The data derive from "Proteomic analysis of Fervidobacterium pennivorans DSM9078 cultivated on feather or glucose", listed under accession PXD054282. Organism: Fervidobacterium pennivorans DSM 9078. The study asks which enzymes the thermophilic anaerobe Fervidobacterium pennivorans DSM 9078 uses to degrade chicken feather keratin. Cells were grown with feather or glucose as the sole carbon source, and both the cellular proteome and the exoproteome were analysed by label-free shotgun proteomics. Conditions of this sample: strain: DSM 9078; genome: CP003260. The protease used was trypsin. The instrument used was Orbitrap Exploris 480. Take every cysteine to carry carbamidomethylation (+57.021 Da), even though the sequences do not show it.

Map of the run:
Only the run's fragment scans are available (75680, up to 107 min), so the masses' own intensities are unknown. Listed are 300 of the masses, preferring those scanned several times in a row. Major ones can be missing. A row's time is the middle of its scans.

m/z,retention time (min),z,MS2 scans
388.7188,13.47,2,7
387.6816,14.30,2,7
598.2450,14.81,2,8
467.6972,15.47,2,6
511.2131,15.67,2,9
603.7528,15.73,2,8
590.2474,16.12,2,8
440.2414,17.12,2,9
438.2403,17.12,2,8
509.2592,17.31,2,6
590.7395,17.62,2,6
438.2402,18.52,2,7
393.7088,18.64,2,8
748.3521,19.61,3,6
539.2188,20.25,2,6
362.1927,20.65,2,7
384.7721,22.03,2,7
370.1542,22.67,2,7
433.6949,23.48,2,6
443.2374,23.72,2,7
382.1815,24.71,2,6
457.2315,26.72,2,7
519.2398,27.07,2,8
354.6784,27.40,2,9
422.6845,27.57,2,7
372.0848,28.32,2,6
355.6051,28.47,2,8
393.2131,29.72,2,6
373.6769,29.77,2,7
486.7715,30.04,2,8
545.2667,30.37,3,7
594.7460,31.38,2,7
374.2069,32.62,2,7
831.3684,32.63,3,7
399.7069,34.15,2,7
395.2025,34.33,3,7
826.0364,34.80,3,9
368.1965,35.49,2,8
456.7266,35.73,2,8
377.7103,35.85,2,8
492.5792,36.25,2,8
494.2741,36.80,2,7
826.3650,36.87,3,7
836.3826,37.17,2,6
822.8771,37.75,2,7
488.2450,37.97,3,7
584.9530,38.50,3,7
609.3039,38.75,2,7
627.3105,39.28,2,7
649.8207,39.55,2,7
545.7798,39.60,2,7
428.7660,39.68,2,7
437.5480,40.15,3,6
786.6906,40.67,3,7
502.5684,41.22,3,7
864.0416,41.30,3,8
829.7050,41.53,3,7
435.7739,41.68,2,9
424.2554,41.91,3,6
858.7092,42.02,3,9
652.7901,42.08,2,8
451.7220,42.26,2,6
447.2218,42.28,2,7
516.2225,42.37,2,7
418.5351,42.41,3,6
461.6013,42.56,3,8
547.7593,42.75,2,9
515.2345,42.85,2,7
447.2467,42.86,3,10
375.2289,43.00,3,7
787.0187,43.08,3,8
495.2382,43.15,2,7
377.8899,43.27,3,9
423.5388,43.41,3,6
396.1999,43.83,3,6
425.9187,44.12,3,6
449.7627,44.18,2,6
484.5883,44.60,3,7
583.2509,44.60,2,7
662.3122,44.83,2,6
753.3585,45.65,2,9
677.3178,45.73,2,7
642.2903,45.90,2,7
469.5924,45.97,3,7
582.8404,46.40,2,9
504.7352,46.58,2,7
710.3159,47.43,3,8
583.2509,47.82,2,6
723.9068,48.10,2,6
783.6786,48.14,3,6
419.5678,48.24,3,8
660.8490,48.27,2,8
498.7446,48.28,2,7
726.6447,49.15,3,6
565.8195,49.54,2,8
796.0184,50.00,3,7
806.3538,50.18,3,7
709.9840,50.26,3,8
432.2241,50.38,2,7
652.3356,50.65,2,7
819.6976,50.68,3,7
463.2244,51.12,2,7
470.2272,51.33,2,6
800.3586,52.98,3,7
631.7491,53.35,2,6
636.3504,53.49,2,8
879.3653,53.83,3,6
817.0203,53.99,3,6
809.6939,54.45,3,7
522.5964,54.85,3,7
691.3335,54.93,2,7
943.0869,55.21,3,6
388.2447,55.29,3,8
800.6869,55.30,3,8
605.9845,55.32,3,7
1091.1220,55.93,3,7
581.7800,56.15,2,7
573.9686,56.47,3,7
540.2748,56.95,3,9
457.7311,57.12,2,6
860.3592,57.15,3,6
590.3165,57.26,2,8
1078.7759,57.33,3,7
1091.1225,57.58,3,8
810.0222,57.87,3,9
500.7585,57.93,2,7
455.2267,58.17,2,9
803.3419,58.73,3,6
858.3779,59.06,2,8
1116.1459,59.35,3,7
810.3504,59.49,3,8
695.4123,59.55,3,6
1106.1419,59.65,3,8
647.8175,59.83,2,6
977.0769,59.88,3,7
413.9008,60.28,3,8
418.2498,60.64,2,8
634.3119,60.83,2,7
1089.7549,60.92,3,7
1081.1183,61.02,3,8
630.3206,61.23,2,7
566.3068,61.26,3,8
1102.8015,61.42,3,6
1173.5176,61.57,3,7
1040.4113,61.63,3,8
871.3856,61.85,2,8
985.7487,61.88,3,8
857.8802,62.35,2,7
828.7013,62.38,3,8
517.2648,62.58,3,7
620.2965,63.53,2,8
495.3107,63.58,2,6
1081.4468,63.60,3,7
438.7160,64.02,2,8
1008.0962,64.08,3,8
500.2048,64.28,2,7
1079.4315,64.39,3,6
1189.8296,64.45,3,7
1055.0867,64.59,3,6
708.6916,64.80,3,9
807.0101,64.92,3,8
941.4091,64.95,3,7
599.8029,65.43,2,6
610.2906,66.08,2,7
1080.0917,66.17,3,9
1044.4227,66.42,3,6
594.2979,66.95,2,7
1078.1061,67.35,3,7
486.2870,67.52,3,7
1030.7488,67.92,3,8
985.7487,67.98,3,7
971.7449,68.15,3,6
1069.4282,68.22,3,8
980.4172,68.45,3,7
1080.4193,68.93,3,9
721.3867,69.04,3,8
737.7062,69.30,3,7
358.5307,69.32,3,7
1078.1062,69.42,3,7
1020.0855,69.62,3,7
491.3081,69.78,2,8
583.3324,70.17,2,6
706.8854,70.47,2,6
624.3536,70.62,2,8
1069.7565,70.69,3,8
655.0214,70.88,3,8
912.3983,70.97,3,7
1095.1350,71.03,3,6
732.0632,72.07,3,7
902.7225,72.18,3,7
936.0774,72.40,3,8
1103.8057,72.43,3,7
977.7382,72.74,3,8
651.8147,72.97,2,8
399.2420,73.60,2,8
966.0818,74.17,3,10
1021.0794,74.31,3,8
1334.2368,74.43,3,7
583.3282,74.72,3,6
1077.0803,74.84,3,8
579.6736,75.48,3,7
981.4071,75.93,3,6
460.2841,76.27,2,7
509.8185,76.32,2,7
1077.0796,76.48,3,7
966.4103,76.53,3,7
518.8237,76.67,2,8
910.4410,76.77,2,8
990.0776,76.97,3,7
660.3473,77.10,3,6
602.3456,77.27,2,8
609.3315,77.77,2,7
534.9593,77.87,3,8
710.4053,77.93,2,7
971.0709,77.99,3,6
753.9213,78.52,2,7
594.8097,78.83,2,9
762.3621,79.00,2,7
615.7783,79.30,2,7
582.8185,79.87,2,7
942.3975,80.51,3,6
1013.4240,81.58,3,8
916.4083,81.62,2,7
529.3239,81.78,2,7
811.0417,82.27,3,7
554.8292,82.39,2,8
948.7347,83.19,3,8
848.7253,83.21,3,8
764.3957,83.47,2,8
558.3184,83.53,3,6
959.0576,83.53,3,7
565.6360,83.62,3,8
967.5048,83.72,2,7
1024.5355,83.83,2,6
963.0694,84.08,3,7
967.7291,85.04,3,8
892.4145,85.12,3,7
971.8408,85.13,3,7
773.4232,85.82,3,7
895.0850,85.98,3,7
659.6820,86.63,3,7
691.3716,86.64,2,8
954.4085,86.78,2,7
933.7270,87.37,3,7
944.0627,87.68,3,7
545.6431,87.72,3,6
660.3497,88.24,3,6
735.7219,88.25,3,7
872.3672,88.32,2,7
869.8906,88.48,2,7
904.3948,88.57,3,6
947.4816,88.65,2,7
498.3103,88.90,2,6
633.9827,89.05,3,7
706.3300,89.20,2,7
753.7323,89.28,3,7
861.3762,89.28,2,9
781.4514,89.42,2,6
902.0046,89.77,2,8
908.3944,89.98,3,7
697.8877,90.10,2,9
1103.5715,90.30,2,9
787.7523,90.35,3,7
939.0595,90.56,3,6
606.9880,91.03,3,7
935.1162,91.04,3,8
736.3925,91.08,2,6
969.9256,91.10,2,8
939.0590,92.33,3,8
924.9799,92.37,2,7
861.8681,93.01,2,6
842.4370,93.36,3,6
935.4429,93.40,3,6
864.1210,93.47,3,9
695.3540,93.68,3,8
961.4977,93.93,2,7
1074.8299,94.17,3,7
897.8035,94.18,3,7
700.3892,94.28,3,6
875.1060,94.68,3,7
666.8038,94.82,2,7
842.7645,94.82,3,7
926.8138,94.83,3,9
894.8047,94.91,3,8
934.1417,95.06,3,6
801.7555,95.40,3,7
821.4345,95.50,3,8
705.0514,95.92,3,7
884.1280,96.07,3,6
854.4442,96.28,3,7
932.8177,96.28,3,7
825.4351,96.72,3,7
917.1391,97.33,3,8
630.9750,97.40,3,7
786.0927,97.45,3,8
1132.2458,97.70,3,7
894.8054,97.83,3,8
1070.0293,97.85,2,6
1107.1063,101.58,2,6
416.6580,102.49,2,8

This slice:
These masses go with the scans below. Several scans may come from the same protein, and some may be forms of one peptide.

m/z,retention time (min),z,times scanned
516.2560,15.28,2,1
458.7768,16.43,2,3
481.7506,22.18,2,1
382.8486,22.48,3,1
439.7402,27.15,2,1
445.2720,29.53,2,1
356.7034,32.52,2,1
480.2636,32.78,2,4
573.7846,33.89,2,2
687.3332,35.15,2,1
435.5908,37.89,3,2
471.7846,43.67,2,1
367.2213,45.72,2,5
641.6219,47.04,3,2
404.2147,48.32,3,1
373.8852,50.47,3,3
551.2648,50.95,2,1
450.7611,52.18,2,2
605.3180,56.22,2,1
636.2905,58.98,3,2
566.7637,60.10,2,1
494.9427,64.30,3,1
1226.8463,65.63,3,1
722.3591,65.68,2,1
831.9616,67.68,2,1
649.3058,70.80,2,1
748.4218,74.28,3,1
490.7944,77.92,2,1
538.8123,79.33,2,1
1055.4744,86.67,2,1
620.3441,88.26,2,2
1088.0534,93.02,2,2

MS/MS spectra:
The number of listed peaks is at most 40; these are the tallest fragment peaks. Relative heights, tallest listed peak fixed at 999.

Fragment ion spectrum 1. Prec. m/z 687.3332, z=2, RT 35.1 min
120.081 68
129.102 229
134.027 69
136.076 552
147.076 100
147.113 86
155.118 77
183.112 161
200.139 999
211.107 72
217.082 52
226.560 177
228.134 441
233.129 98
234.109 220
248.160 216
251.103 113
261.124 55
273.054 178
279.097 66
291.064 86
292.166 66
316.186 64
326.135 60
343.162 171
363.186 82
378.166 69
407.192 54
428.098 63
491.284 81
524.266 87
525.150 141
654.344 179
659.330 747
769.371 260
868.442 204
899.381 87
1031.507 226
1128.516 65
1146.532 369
Candidate sequences:
1. NLDYVDYKDTK, probability 0.99
Marked peaks: 129.102 is y1-H2O+, 136.076 is imm. Y, 147.113 is y1+, 200.139 is a2+, 211.107 is b2-NH3+, 217.082 is int DT, 228.134 is b2+, 248.160 is y2+, 251.103 is int DY-CO, 279.097 is int DY, 292.166 is int YK, 326.135 is b3-NH3+, 343.162 is b3+, 363.186 is y3+, 378.166 is int DYV, 407.192 is int DYK, 491.284 is y4+, 654.344 is y5+, 769.371 is y6+, 868.442 is y7+, 1031.507 is y8+, 1128.516 is y9-H2O+, 1146.532 is y9+

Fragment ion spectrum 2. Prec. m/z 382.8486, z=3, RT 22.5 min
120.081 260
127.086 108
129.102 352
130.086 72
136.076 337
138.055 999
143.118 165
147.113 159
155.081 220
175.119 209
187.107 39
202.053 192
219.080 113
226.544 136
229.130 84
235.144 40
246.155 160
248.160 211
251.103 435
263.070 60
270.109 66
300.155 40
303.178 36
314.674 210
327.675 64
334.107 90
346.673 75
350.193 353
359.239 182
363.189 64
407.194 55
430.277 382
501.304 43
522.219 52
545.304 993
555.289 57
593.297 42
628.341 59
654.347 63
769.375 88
Compared with scan 1, this peptide measures about 227.13 Da lighter. Recurring here: that scan's y1+, y2+, y3+, y5+ and y6+.
Candidate sequences:
1. DYVDYKDTK, probability 0.90
Marked peaks: 129.102 is y1-H2O+, 130.086 is y1-NH3+, 136.076 is imm. Y, 147.113 is y1+, 248.160 is y2+, 251.103 is a2+, 327.675 is y5++, 363.189 is y3+, 407.194 is int DYK, 522.219 is int DYKD, 654.347 is y5+, 769.375 is y6+

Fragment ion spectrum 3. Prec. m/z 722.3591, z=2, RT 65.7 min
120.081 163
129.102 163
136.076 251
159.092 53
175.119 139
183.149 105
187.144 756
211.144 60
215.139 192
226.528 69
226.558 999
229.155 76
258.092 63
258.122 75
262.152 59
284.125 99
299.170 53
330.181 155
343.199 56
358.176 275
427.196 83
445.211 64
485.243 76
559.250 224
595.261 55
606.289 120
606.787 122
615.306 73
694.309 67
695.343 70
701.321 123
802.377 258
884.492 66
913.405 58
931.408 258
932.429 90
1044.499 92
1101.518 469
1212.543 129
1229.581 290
Candidate sequences:
1. TIQGLETSEYFR, probability 0.99
Marked peaks: 120.081 is imm. F, 136.076 is imm. Y, 175.119 is y1+, 187.144 is a2+, 215.139 is b2+, 299.170 is int IQG, 343.199 is b3+, 485.243 is y3+, 606.289 is y10-H2O++, 606.787 is y10-NH3++, 615.306 is y10++, 701.321 is y5+, 802.377 is y6+, 913.405 is y7-H2O+, 931.408 is y7+, 1044.499 is y8+, 1101.518 is y9+, 1212.543 is y10-NH3+, 1229.581 is y10+

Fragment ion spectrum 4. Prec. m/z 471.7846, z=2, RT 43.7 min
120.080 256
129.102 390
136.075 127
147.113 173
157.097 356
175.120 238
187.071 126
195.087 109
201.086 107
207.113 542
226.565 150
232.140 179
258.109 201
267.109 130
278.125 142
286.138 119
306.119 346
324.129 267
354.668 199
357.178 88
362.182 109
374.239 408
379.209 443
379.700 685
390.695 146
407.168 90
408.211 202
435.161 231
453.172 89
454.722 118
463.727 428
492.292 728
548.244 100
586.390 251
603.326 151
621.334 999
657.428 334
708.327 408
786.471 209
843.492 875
Candidate sequences:
1. VGEAIVGGIK, probability 0.99
Marked peaks: 129.102 is a2+, 147.113 is y1+, 157.097 is b2+, 258.109 is int GEA, 286.138 is b3+, 357.178 is b4+, 374.239 is y4+, 586.390 is y6+, 657.428 is y7+, 786.471 is y8+, 843.492 is y9+

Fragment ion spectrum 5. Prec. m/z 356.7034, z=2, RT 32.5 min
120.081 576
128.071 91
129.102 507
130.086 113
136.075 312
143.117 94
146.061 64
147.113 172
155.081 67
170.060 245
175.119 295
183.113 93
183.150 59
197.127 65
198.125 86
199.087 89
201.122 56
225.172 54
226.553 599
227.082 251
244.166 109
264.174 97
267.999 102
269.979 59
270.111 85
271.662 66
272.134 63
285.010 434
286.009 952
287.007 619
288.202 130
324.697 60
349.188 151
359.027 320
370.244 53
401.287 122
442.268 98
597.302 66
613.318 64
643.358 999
Candidate sequences: no peptide assigned

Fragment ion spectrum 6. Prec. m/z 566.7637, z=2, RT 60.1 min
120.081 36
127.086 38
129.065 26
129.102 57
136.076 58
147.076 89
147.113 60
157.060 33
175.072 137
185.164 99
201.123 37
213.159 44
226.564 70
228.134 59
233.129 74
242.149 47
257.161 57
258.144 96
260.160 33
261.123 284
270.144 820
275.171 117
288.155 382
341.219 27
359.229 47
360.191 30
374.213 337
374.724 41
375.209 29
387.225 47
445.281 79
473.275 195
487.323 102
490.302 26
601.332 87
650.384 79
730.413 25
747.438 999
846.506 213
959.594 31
Candidate sequences:
1. AMYMASLSMK, probability 0.60
Marked peaks: 129.102 is y1-H2O+, 136.076 is imm. Y, 147.113 is y1+, 261.123 is y2-NH3+

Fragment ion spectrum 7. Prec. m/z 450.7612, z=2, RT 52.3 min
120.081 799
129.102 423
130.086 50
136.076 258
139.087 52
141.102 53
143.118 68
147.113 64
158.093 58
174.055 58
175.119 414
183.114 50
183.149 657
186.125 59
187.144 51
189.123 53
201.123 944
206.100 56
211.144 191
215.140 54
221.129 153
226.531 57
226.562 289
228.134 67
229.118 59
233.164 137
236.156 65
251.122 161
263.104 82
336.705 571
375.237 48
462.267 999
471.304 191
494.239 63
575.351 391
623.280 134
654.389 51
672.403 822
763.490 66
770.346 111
Candidate sequences:
1. DIPISSIR, probability 0.85
Marked peaks: 158.093 is y1-NH3+, 175.119 is y1+, 183.149 is int IP-CO, 201.123 is a2+, 211.144 is int IP, 229.118 is b2+, 336.705 is y6++, 375.237 is y3+, 462.267 is y4+, 575.351 is y5+, 654.389 is y6-H2O+, 672.403 is y6+

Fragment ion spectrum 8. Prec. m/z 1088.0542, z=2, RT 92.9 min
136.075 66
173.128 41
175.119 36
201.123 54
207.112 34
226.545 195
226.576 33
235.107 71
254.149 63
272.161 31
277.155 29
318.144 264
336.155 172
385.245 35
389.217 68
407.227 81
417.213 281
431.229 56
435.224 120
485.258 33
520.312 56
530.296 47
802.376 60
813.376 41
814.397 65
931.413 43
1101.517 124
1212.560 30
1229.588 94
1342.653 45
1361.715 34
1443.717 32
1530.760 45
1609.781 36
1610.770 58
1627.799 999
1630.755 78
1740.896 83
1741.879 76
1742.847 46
Against scan 3, this peptide measures about 731.39 Da heavier. Shared peaks include scan 3's y1+, y6+, y7+, y9+ and y10+.
Candidate sequences:
1. YATVIPSTIQGLETSEYFR, probability 0.99
Marked peaks: 136.075 is imm. Y, 173.128 is int TV-CO, 175.119 is y1+, 201.123 is int TV, 207.112 is a2+, 235.107 is b2+, 254.149 is int ATV-H2O, 272.161 is int ATV, 318.144 is b3-H2O+, 336.155 is b3+, 385.245 is int ATVI, 407.227 is a4+, 417.213 is b4-H2O+, 435.224 is b4+, 485.258 is y3+, 530.296 is b5-H2O+, 802.376 is y6+, 814.397 is y14++, 931.413 is y7+, 1101.517 is y9+, 1212.560 is y10-NH3+, 1229.588 is y10+, 1342.653 is y11+, 1443.717 is y12+, 1530.760 is y13+, 1609.781 is y14-H2O+, 1610.770 is y14-NH3+, 1627.799 is y14+, 1740.896 is y15+

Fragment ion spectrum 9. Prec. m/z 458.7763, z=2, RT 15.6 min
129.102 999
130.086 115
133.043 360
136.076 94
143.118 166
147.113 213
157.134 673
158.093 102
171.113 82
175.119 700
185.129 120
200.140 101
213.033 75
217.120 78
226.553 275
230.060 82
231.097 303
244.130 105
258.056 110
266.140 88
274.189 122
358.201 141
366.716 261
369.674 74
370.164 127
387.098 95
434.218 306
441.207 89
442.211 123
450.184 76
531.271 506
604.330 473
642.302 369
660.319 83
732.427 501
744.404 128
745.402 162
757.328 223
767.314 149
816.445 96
Candidate sequences:
1. AIKGELSAK, probability 0.90
Marked peaks: 129.102 is y1-H2O+, 130.086 is y1-NH3+, 147.113 is y1+, 157.134 is a2+, 185.129 is b2+, 200.140 is y2-H2O+, 358.201 is y7-NH3++, 366.716 is y7++, 604.330 is y6+, 732.427 is y7+

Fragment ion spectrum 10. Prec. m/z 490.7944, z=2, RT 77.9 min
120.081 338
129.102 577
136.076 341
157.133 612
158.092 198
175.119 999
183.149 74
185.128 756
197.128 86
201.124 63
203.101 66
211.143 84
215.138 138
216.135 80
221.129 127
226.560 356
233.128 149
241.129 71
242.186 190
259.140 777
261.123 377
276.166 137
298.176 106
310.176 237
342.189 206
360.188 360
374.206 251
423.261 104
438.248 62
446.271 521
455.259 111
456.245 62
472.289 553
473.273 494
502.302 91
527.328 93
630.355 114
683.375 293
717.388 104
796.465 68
Candidate sequences:
1. ALLPYLKY, probability 0.95
Marked peaks: 136.076 is imm. Y, 157.133 is a2+, 185.128 is b2+, 310.176 is y2+, 342.189 is y5++, 374.206 is int LPY, 423.261 is y3+, 502.302 is int PYLK, 683.375 is y5+, 796.465 is y6+

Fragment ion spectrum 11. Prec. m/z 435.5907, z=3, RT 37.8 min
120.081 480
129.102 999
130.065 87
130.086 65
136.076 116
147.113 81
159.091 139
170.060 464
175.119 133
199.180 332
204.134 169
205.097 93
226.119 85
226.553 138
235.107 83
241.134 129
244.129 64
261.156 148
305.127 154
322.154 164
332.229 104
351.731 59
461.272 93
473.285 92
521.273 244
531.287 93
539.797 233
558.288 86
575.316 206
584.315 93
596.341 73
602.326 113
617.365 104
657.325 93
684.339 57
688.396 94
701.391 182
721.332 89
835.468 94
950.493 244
Candidate sequences:
1. LLKDFLNEKGK, probability 0.99
Marked peaks: 120.081 is imm. F, 129.102 is y1-H2O+, 130.086 is y1-NH3+, 147.113 is y1+, 199.180 is a2+, 204.134 is y2+, 332.229 is y3+, 461.272 is y4+, 531.287 is y9-NH3++, 539.797 is y9++, 558.288 is y5-NH3+, 575.316 is y5+, 596.341 is y10++, 617.365 is b5+, 688.396 is y6+, 835.468 is y7+, 950.493 is y8+

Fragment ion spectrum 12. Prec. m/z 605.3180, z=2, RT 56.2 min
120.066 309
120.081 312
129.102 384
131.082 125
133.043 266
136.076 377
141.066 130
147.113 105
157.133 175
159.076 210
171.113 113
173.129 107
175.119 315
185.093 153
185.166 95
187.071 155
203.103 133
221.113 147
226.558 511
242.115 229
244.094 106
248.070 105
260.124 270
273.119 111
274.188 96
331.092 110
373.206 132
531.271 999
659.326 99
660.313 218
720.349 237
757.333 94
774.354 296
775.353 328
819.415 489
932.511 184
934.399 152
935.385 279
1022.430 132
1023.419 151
Candidate sequences:
1. KFNCGLVIGTT, probability 0.99
Marked peaks: 120.066 is y1+, 120.081 is imm. F, 133.043 is imm. C(cam), 203.103 is y2-H2O+, 221.113 is y2+, 260.124 is y3-H2O+, 373.206 is y4-H2O+, 720.349 is b6+, 819.415 is b7+, 932.511 is b8+

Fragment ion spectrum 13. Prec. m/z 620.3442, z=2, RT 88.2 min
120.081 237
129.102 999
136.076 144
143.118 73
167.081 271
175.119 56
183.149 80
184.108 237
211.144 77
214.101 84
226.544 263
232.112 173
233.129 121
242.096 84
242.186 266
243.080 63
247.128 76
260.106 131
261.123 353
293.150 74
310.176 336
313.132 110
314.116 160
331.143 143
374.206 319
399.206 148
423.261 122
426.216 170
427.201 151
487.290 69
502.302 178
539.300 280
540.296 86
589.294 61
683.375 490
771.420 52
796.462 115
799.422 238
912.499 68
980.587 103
Relative to scan 10, the neutral mass is about 259.10 Da heavier. Recurring here: that scan's y2+, y3+, y5+ and y6+.
Candidate sequences:
1. QMALLPYLKY, probability 0.99
Marked peaks: 136.076 is imm. Y, 183.149 is int LP-CO, 211.144 is int LP, 232.112 is a2+, 233.129 is int PY-CO, 242.096 is b2-H2O+, 242.186 is int LK, 243.080 is b2-NH3+, 260.106 is b2+, 261.123 is int PY, 293.150 is y2-NH3+, 310.176 is y2+, 313.132 is b3-H2O+, 314.116 is b3-NH3+, 331.143 is b3+, 374.206 is int LPY, 423.261 is y3+, 426.216 is b4-H2O+, 427.201 is b4-NH3+, 487.290 is int LLPY, 502.302 is int PYLK, 539.300 is b5-H2O+, 683.375 is y5+, 796.462 is y6+, 799.422 is b7-H2O+, 912.499 is b8-H2O+, 980.587 is y8+

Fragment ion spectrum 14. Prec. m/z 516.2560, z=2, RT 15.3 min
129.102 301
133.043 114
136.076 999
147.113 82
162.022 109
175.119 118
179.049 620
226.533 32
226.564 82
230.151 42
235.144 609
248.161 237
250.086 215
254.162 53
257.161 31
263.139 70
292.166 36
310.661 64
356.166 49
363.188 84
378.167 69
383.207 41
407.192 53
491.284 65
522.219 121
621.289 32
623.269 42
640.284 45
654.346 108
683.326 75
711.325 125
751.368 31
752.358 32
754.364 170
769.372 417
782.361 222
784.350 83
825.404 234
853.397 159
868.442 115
Compared with scan 2, the neutral mass is about 115.03 Da lighter. Recurring here: that scan's y1+, y2+, y3+, y5+ and y6+.
Candidate sequences:
1. YVDYKDTK, probability 0.99
Marked peaks: 129.102 is y1-H2O+, 136.076 is imm. Y, 147.113 is y1+, 230.151 is y2-H2O+, 235.144 is a2+, 248.161 is y2+, 263.139 is b2+, 292.166 is int YK, 363.188 is y3+, 378.167 is b3+, 407.192 is int DYK, 491.284 is y4+, 522.219 is int DYKD, 654.346 is y5+, 751.368 is y6-H2O+, 769.372 is y6+, 784.350 is b6+, 868.442 is y7+

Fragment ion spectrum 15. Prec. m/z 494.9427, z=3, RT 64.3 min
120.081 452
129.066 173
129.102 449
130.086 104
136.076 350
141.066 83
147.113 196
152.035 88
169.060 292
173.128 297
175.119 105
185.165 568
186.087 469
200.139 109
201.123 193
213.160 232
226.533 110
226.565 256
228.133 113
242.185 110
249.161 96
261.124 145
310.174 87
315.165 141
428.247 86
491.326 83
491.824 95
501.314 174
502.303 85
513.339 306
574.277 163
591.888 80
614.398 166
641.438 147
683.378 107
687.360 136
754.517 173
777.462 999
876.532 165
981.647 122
Relative to scan 13, the neutral mass is about 243.13 Da heavier. Shared peaks include scan 13's y2+ and y5+. Shifted by that mass: scan 13's b3+ to 574.277 (b5+ here).
Candidate sequences:
1. ARQM[+15.9949]ALLPYLKY, probability 0.90
Marked peaks: 136.076 is imm. Y, 310.174 is y2+, 574.277 is b5+, 683.378 is y5+, 687.360 is b6+
Another precursor seems to contribute: GQISINIIKPGIVK (3+, m/z 493.98): 147.113 is y1+, 186.087 is b2+, 513.339 is y5+, 641.438 is y6+, 754.517 is y7+, 981.647 is y9+

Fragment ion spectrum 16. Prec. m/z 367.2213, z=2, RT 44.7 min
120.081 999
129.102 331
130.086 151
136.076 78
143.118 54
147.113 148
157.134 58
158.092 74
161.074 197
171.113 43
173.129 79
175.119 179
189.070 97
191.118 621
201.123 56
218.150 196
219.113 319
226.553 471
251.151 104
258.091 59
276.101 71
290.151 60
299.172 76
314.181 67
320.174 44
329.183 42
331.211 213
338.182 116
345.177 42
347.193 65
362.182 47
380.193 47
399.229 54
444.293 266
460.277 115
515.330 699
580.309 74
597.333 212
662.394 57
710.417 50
Candidate sequences:
1. AFAIGVR, probability 0.99
Marked peaks: 120.081 is imm. F, 158.092 is y1-NH3+, 175.119 is y1+, 191.118 is a2+, 219.113 is b2+, 290.151 is b3+, 314.181 is y3-NH3+, 331.211 is y3+, 444.293 is y4+, 515.330 is y5+, 662.394 is y6+
Another precursor seems to contribute: IGMSIHLEAK (3+, m/z 366.87): 147.113 is y1+, 171.113 is b2+, 218.150 is y2+, 347.193 is y3+, 460.277 is y4+, 597.333 is y5+, 710.417 is y6+

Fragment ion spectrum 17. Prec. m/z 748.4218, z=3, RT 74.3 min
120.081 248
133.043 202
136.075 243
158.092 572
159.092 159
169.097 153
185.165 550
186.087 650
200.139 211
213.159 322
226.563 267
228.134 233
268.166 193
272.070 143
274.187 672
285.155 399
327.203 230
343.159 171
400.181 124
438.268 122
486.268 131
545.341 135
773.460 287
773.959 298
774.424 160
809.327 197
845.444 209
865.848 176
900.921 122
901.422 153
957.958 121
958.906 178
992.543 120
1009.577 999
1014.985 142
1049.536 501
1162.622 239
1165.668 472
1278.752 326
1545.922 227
Candidate sequences:
1. NAVDLNAPAVIGVPANKLPDVR, probability 0.90
Marked peaks: 158.092 is a2+, 169.097 is int AP, 186.087 is b2+, 200.139 is int LN-CO, 228.134 is int LN, 268.166 is int PAV, 274.187 is y2+, 285.155 is b3+, 343.159 is int DLN, 400.181 is b4+, 438.268 is int PAVIG, 486.268 is y4+, 773.460 is y15++, 773.959 is y15++ 13C, 992.543 is y9-NH3+, 1009.577 is y9+, 1165.668 is y11+, 1278.752 is y12+, 1545.922 is y15+
Another precursor seems to contribute: VLNLCSNNYLGFANDERLK (3+, m/z 747.38): 213.159 is b2+, 327.203 is b3+, 545.341 is y4+, 845.444 is y7+, 1049.536 is y9+, 1162.622 is y10+

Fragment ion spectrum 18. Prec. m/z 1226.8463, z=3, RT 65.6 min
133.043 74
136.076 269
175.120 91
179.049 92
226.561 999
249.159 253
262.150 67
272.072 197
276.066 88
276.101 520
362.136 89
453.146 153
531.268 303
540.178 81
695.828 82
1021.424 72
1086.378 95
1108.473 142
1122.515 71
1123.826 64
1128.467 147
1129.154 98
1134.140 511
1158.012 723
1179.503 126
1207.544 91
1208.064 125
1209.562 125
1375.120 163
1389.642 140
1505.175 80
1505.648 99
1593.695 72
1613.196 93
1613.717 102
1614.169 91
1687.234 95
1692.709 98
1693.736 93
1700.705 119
Candidate sequences: no reliable match

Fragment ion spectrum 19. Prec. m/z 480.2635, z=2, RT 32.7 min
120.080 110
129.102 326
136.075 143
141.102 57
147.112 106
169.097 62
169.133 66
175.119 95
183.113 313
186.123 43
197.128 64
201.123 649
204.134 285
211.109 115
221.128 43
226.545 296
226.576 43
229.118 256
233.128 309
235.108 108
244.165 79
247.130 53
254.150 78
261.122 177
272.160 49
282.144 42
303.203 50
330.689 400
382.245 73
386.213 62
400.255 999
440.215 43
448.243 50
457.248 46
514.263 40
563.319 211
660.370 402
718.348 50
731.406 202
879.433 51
Candidate sequences:
1. EVAPYPVGK, probability 0.99
Marked peaks: 129.102 is y1-H2O+, 136.075 is imm. Y, 141.102 is int AP-CO, 147.112 is y1+, 169.097 is int AP, 169.133 is int PV-CO, 186.123 is y2-H2O+, 197.128 is int PV, 201.123 is a2+, 204.134 is y2+, 211.109 is b2-H2O+, 229.118 is b2+, 233.128 is int PY-CO, 254.150 is int PVG, 261.122 is int PY, 272.160 is a3+, 282.144 is b3-H2O+, 303.203 is y3+, 330.689 is y6++, 382.245 is y4-H2O+, 400.255 is y4+, 514.263 is int PYPVG, 563.319 is y5+, 660.370 is y6+, 731.406 is y7+

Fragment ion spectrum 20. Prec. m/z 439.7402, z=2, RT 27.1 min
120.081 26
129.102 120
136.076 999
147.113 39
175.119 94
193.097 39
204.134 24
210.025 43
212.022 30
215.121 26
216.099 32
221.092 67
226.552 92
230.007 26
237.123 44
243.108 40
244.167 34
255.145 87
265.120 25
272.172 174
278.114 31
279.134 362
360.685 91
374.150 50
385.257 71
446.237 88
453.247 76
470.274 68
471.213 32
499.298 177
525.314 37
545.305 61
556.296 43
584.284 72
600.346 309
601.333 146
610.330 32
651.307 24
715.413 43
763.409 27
Candidate sequences:
1. YGLVGANGK, probability 0.99
Marked peaks: 129.102 is y1-H2O+, 136.076 is imm. Y, 147.113 is y1+, 193.097 is a2+, 204.134 is y2+, 221.092 is b2+, 243.108 is int GAN, 446.237 is y5+, 545.305 is y6+, 715.413 is y8+
Another precursor seems to contribute: GGYTNLPR (2+, m/z 439.23): 175.119 is y1+, 272.172 is y2+, 278.114 is b3+, 385.257 is y3+, 499.298 is y4+, 600.346 is y5+, 763.409 is y6+

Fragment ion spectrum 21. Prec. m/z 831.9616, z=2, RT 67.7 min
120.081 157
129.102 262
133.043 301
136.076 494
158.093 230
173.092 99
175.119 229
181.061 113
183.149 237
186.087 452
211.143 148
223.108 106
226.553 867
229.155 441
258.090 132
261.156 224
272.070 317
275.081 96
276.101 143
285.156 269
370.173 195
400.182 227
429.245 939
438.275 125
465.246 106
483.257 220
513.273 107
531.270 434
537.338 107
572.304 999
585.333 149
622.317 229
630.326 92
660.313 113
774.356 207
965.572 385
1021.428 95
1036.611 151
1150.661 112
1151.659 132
Relative to scan 17, the neutral mass is about 580.33 Da lighter. Shared peaks include that scan's b2+, b3+ and b4+. Shifted by that mass: that scan's y9+ to 429.245 (y4+ here), y11+ to 585.333 (y6+ here), y15+ to 965.572 (y10+ here).
Candidate sequences:
1. NAVDLNAPAVIGVPANK, probability 0.99
Marked peaks: 129.102 is y1-H2O+, 158.093 is a2+, 186.087 is b2+, 261.156 is y2+, 285.156 is b3+, 400.182 is b4+, 429.245 is y4+, 513.273 is b5+, 537.338 is int PAVIGV, 585.333 is y6+, 965.572 is y10+, 1036.611 is y11+, 1150.661 is y12+, 1151.659 is y12+ 13C

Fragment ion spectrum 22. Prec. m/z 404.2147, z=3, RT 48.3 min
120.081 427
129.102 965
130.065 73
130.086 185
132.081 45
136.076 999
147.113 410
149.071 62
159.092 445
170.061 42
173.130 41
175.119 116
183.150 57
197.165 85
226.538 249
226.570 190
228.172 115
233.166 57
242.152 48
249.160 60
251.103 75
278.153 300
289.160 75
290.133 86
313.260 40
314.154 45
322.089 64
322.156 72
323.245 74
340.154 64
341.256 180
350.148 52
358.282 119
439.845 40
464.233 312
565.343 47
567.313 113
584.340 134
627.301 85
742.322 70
Candidate sequences:
1. KVLQDYWMK, probability 0.99
Marked peaks: 129.102 is y1-H2O+, 130.086 is y1-NH3+, 136.076 is imm. Y, 147.113 is y1+, 159.092 is imm. W, 228.172 is b2+, 242.152 is int LQ, 278.153 is y2+, 313.260 is a3+, 314.154 is y4++, 322.156 is int YW-CO, 323.245 is b3-H2O+, 341.256 is b3+, 350.148 is int YW, 464.233 is y3+, 567.313 is b5-NH3+, 584.340 is b5+, 627.301 is y4+, 742.322 is y5+

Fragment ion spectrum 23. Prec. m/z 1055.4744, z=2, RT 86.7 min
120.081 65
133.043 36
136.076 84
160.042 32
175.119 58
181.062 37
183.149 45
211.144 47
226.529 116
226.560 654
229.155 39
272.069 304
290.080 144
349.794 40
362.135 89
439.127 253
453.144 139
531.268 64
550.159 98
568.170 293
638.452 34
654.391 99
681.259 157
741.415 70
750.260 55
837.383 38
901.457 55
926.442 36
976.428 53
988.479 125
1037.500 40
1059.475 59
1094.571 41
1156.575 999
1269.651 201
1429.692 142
Candidate sequences: none found

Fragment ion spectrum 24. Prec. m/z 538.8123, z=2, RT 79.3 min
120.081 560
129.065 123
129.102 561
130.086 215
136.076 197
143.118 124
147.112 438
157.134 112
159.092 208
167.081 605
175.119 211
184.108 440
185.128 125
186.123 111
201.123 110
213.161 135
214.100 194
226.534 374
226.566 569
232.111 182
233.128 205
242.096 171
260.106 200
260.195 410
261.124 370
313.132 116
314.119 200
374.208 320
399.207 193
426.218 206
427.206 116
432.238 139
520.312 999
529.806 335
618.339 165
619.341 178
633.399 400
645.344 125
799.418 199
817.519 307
Against scan 13, the neutral mass is about 163.06 Da lighter. Recurring here: scan 13's b2+. Moved by the same mass: scan 13's y2+ to 147.112 (y1+ here), y3+ to 260.195 (y2+ here), y5+ to 520.312 (y4+ here), y6+ to 633.399 (y5+ here), y8+ to 817.519 (y7+ here).
Candidate sequences:
1. QMALLPYLK, probability 0.99
Marked peaks: 129.102 is y1-H2O+, 130.086 is y1-NH3+, 136.076 is imm. Y, 147.112 is y1+, 157.134 is int AL-CO, 185.128 is int AL, 232.111 is a2+, 233.128 is int PY-CO, 242.096 is b2-H2O+, 260.106 is b2+, 260.195 is y2+, 261.124 is int PY, 313.132 is b3-H2O+, 314.119 is b3-NH3+, 374.208 is int LPY, 426.218 is b4-H2O+, 427.206 is b4-NH3+, 520.312 is y4+, 529.806 is p-H2O++, 633.399 is y5+, 799.418 is b7-H2O+, 817.519 is y7+

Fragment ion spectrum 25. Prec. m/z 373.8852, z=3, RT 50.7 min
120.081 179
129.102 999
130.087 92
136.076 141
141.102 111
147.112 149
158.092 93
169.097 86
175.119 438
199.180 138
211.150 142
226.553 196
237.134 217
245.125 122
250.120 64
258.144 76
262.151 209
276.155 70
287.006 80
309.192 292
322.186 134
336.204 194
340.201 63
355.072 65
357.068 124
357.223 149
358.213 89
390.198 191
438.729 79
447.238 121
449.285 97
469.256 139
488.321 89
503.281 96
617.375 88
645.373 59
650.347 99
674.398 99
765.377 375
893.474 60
Compared with scan 11, the neutral mass is about 185.12 Da lighter. The peaks in common include scan 11's y1+. Moved by the same mass: scan 11's y4+ to 276.155 (y2+ here), y5+ to 390.198 (y3+ here), y6+ to 503.281 (y4+ here), y7+ to 650.347 (y5+ here), y8+ to 765.377 (y6+ here).
Candidate sequences:
1. LLKDFLNEK, probability 0.99
Marked peaks: 120.081 is imm. F, 129.102 is y1-H2O+, 130.087 is y1-NH3+, 147.112 is y1+, 199.180 is a2+, 258.144 is y2-H2O+, 276.155 is y2+, 390.198 is y3+, 438.729 is y7-NH3++, 447.238 is y7++, 503.281 is y4+, 650.347 is y5+, 765.377 is y6+, 893.474 is y7+

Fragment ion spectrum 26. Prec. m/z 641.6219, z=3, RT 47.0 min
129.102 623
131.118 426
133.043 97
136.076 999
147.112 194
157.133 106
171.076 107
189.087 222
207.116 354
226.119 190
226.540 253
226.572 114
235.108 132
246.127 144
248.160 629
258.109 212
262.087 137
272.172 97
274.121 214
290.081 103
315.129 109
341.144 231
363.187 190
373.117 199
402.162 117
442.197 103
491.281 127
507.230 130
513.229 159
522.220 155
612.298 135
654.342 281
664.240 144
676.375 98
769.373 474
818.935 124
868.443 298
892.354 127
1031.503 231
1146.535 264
Relative to scan 1, this peptide measures about 549.19 Da heavier. The peaks in common include scan 1's y2+, y3+, y4+, y5+, y6+, y7+, y8+ and y9+. Shifted by that mass: that scan's b3+ to 892.354 (b7+ here).
Candidate sequences:
1. LCEM[+15.9949]NLDYVDYKDTK, probability 0.95
Marked peaks: 129.102 is y1-H2O+, 133.043 is imm. C(cam), 136.076 is imm. Y, 147.112 is y1+, 246.127 is a2+, 248.160 is y2+, 262.087 is int M[+15.9949]N, 274.121 is b2+, 290.081 is int CE, 363.187 is y3+, 491.281 is y4+, 522.220 is int DYKD, 654.342 is y5+, 664.240 is b5+, 769.373 is y6+, 868.443 is y7+, 892.354 is b7+, 1031.503 is y8+, 1146.535 is y9+

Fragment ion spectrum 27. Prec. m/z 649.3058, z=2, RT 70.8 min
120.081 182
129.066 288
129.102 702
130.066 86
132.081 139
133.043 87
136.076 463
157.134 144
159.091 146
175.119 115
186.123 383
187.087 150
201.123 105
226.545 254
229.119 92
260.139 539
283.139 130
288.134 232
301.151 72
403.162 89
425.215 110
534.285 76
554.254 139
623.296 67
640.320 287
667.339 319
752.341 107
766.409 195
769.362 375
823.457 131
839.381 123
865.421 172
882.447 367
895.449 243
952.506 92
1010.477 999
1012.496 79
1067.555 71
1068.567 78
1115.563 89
Candidate sequences:
1. TWDEVLEYSR, probability 0.99
Marked peaks: 136.076 is imm. Y, 159.091 is imm. W, 175.119 is y1+, 201.123 is int EV-CO, 229.119 is int EV, 260.139 is a2+, 288.134 is b2+, 403.162 is b3+, 425.215 is y3+, 554.254 is y4+, 667.339 is y5+, 766.409 is y6+, 895.449 is y7+, 1010.477 is y8+

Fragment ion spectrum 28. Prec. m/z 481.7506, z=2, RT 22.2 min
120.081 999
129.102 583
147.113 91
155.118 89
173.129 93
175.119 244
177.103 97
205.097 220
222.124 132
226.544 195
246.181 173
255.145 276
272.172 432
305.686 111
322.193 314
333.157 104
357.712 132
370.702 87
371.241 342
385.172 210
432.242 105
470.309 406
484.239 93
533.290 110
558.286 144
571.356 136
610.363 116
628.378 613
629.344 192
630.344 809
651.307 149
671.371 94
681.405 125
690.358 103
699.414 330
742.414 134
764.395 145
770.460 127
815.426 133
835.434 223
Candidate sequences:
1. FGQPTGEVK, probability 0.99
Marked peaks: 120.081 is imm. F, 129.102 is y1-H2O+, 147.113 is y1+, 177.103 is a2+, 205.097 is b2+, 246.181 is y2+, 333.157 is b3+, 370.702 is y7-H2O++, 385.172 is int PTGE, 432.242 is y4+, 484.239 is int PTGEV, 533.290 is y5+, 630.344 is y6+, 815.426 is y8+

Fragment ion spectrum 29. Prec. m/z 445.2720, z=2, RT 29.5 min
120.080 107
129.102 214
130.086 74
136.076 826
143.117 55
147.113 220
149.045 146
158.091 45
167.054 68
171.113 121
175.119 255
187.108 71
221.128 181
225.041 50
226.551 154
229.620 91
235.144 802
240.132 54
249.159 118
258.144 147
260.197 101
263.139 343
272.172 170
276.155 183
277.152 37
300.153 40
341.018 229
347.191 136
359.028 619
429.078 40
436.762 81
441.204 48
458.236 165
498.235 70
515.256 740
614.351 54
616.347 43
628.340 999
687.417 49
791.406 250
Candidate sequences:
1. RAFAIGVR, probability 0.40
Marked peaks: 120.080 is imm. F, 158.091 is y1-NH3+, 175.119 is y1+, 436.762 is p-NH3++, 616.347 is b6+
Another precursor seems to contribute: VYLGPGER (2+, m/z 445.74): 263.139 is b2+, 458.236 is y4+, 515.256 is y5+, 628.340 is y6+, 791.406 is y7+

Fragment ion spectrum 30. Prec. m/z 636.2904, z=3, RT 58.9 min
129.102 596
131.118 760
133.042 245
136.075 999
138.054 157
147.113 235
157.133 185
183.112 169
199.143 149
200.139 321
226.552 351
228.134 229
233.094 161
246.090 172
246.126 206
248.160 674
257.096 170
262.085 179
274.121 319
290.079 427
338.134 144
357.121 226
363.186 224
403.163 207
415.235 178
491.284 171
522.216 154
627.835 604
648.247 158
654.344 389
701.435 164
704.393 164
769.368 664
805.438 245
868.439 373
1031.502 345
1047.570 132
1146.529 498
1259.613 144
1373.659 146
Compared with scan 26, the neutral mass is about 15.99 Da lighter. Shared peaks include that scan's y2+, y3+, y4+, y5+, y6+, y7+, y8+ and y9+. Shifted by that mass: scan 26's b5+ to 648.247.
Candidate sequences:
1. LCEMNLDYVDYKDTK, probability 0.98
Marked peaks: 129.102 is y1-H2O+, 133.042 is imm. C(cam), 136.075 is imm. Y, 147.113 is y1+, 200.139 is int NL-CO, 228.134 is int NL, 246.090 is int MN, 246.126 is a2+, 248.160 is y2+, 262.085 is int CE-CO, 274.121 is b2+, 290.079 is int CE, 363.186 is y3+, 403.163 is b3+, 491.284 is y4+, 522.216 is int DYKD, 648.247 is b5+, 654.344 is y5+, 769.368 is y6+, 868.439 is y7+, 1031.502 is y8+, 1146.529 is y9+, 1259.613 is y10+, 1373.659 is y11+

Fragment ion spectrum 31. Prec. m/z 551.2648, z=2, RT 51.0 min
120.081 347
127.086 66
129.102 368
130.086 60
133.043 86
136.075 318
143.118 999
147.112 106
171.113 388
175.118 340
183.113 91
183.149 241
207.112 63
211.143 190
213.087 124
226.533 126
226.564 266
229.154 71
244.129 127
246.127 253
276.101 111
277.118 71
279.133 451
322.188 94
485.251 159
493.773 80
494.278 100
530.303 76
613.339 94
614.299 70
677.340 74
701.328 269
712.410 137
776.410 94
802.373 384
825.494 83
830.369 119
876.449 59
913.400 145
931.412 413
Relative to scan 3, the neutral mass is about 342.19 Da lighter. Shared peaks include scan 3's y1+, y3+, y5+, y6+ and y7+.
Candidate sequences:
1. GLETSEYFR, probability 0.99
Marked peaks: 120.081 is imm. F, 136.075 is imm. Y, 143.118 is a2+, 171.113 is b2+, 175.118 is y1+, 322.188 is y2+, 485.251 is y3+, 614.299 is y4+, 701.328 is y5+, 802.373 is y6+, 913.400 is y7-H2O+, 931.412 is y7+

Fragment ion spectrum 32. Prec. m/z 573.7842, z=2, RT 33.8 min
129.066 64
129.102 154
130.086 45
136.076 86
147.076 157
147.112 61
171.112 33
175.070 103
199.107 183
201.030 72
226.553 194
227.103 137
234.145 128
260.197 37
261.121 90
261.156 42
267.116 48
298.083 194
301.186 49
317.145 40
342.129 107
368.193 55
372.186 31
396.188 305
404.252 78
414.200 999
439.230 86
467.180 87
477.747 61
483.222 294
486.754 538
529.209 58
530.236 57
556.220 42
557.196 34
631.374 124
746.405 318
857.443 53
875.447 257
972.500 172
Candidate sequences:
1. SSPEDGGLGLSK, probability 0.99
Marked peaks: 129.102 is y1-H2O+, 130.086 is y1-NH3+, 147.076 is a2+, 147.112 is y1+, 175.070 is b2+, 234.145 is y2+, 342.129 is int PED, 404.252 is y4+, 477.747 is y10-H2O++, 486.754 is y10++, 631.374 is y7+, 746.405 is y8+, 857.443 is y9-H2O+, 875.447 is y9+, 972.500 is y10+

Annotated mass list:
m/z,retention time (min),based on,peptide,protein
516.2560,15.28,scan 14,YVDYKDTK,rpsR
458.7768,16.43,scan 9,AIKGELSAK,"Carbohydrate ABC transporter substrate-binding protein, CUT1 family (H9UC82)"
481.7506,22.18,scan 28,FGQPTGEVK,Na+/H+ antiporter (H9UCK1)
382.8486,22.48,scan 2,DYVDYKDTK,rpsR
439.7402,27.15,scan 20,YGLVGANGK,dapB
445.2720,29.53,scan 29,RAFAIGVR (only a guess),"dapB, if the peptide is right"
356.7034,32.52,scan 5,no label,-
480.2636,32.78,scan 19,EVAPYPVGK,"Carbohydrate ABC transporter substrate-binding protein, CUT1 family (H9UC82)"
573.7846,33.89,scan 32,SSPEDGGLGLSK,Na+/H+ antiporter (H9UCK1)
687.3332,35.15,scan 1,NLDYVDYKDTK,rpsR
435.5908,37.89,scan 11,LLKDFLNEKGK,rpsR
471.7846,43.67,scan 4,VGEAIVGGIK,Na+/H+ antiporter (H9UCK1)
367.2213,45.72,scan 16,AFAIGVR,dapB
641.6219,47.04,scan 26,LCEM[+15.9949]NLDYVDYKDTK,rpsR
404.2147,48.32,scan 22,KVLQDYWMK,"Carbohydrate ABC transporter substrate-binding protein, CUT1 family (H9UC82)"
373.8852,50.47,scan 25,LLKDFLNEK,rpsR
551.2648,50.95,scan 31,GLETSEYFR,"Carbohydrate ABC transporter substrate-binding protein, CUT1 family (H9UC82)"
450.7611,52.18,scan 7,DIPISSIR,dapB
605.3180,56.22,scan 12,KFNCGLVIGTT,dapB
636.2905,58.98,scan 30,LCEMNLDYVDYKDTK,rpsR
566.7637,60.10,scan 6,AMYMASLSMK (uncertain),"Carbohydrate ABC transporter substrate-binding protein, CUT1 family (H9UC82), if the peptide is right"
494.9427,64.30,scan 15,ARQM[+15.9949]ALLPYLKY,rpsR
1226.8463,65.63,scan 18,no label,-
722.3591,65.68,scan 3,TIQGLETSEYFR,"Carbohydrate ABC transporter substrate-binding protein, CUT1 family (H9UC82)"
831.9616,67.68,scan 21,NAVDLNAPAVIGVPANK,"Carbohydrate ABC transporter substrate-binding protein, CUT1 family (H9UC82)"
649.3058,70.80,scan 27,TWDEVLEYSR,"Carbohydrate ABC transporter substrate-binding protein, CUT1 family (H9UC82)"
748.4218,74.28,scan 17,NAVDLNAPAVIGVPANKLPDVR,"Carbohydrate ABC transporter substrate-binding protein, CUT1 family (H9UC82)"
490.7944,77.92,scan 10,ALLPYLKY,rpsR
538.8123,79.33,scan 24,QMALLPYLK,rpsR
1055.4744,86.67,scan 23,no label,-
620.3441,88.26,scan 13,QMALLPYLKY,rpsR
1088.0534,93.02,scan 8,YATVIPSTIQGLETSEYFR,"Carbohydrate ABC transporter substrate-binding protein, CUT1 family (H9UC82)"

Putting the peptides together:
- Scans 1, 2, 10, 11, 13, 14, 15, 24, 25, 26 and 30: 10 peptides of Small ribosomal subunit protein bS18 (rpsR, H9UA38). These scans cover residues 16-41 and 65-76 of its 76 residues.
- Scans 3, 8, 9, 17, 19, 21, 22, 27 and 31: 9 peptides of Carbohydrate ABC transporter substrate-binding protein, CUT1 family (Ferpe_1016, H9UC82). These scans cover residues 158-167, 270-278, 320-338 and 360-399 of its 415 residues. Scan 6 may belong here too.
- Scans 4, 28 and 32: 3 peptides of Na+/H+ antiporter (Ferpe_1143, H9UCK1). These scans cover residues 237-245, 339-348 and 369-380 of its 537 residues.
- Scans 7, 12, 16 and 20: 4 peptides of 4-hydroxy-tetrahydrodipicolinate reductase (dapB, H9UAB0). These scans cover residues 11-19, 71-81, 157-164 and 194-200 of its 226 residues. Scan 29 may belong here too.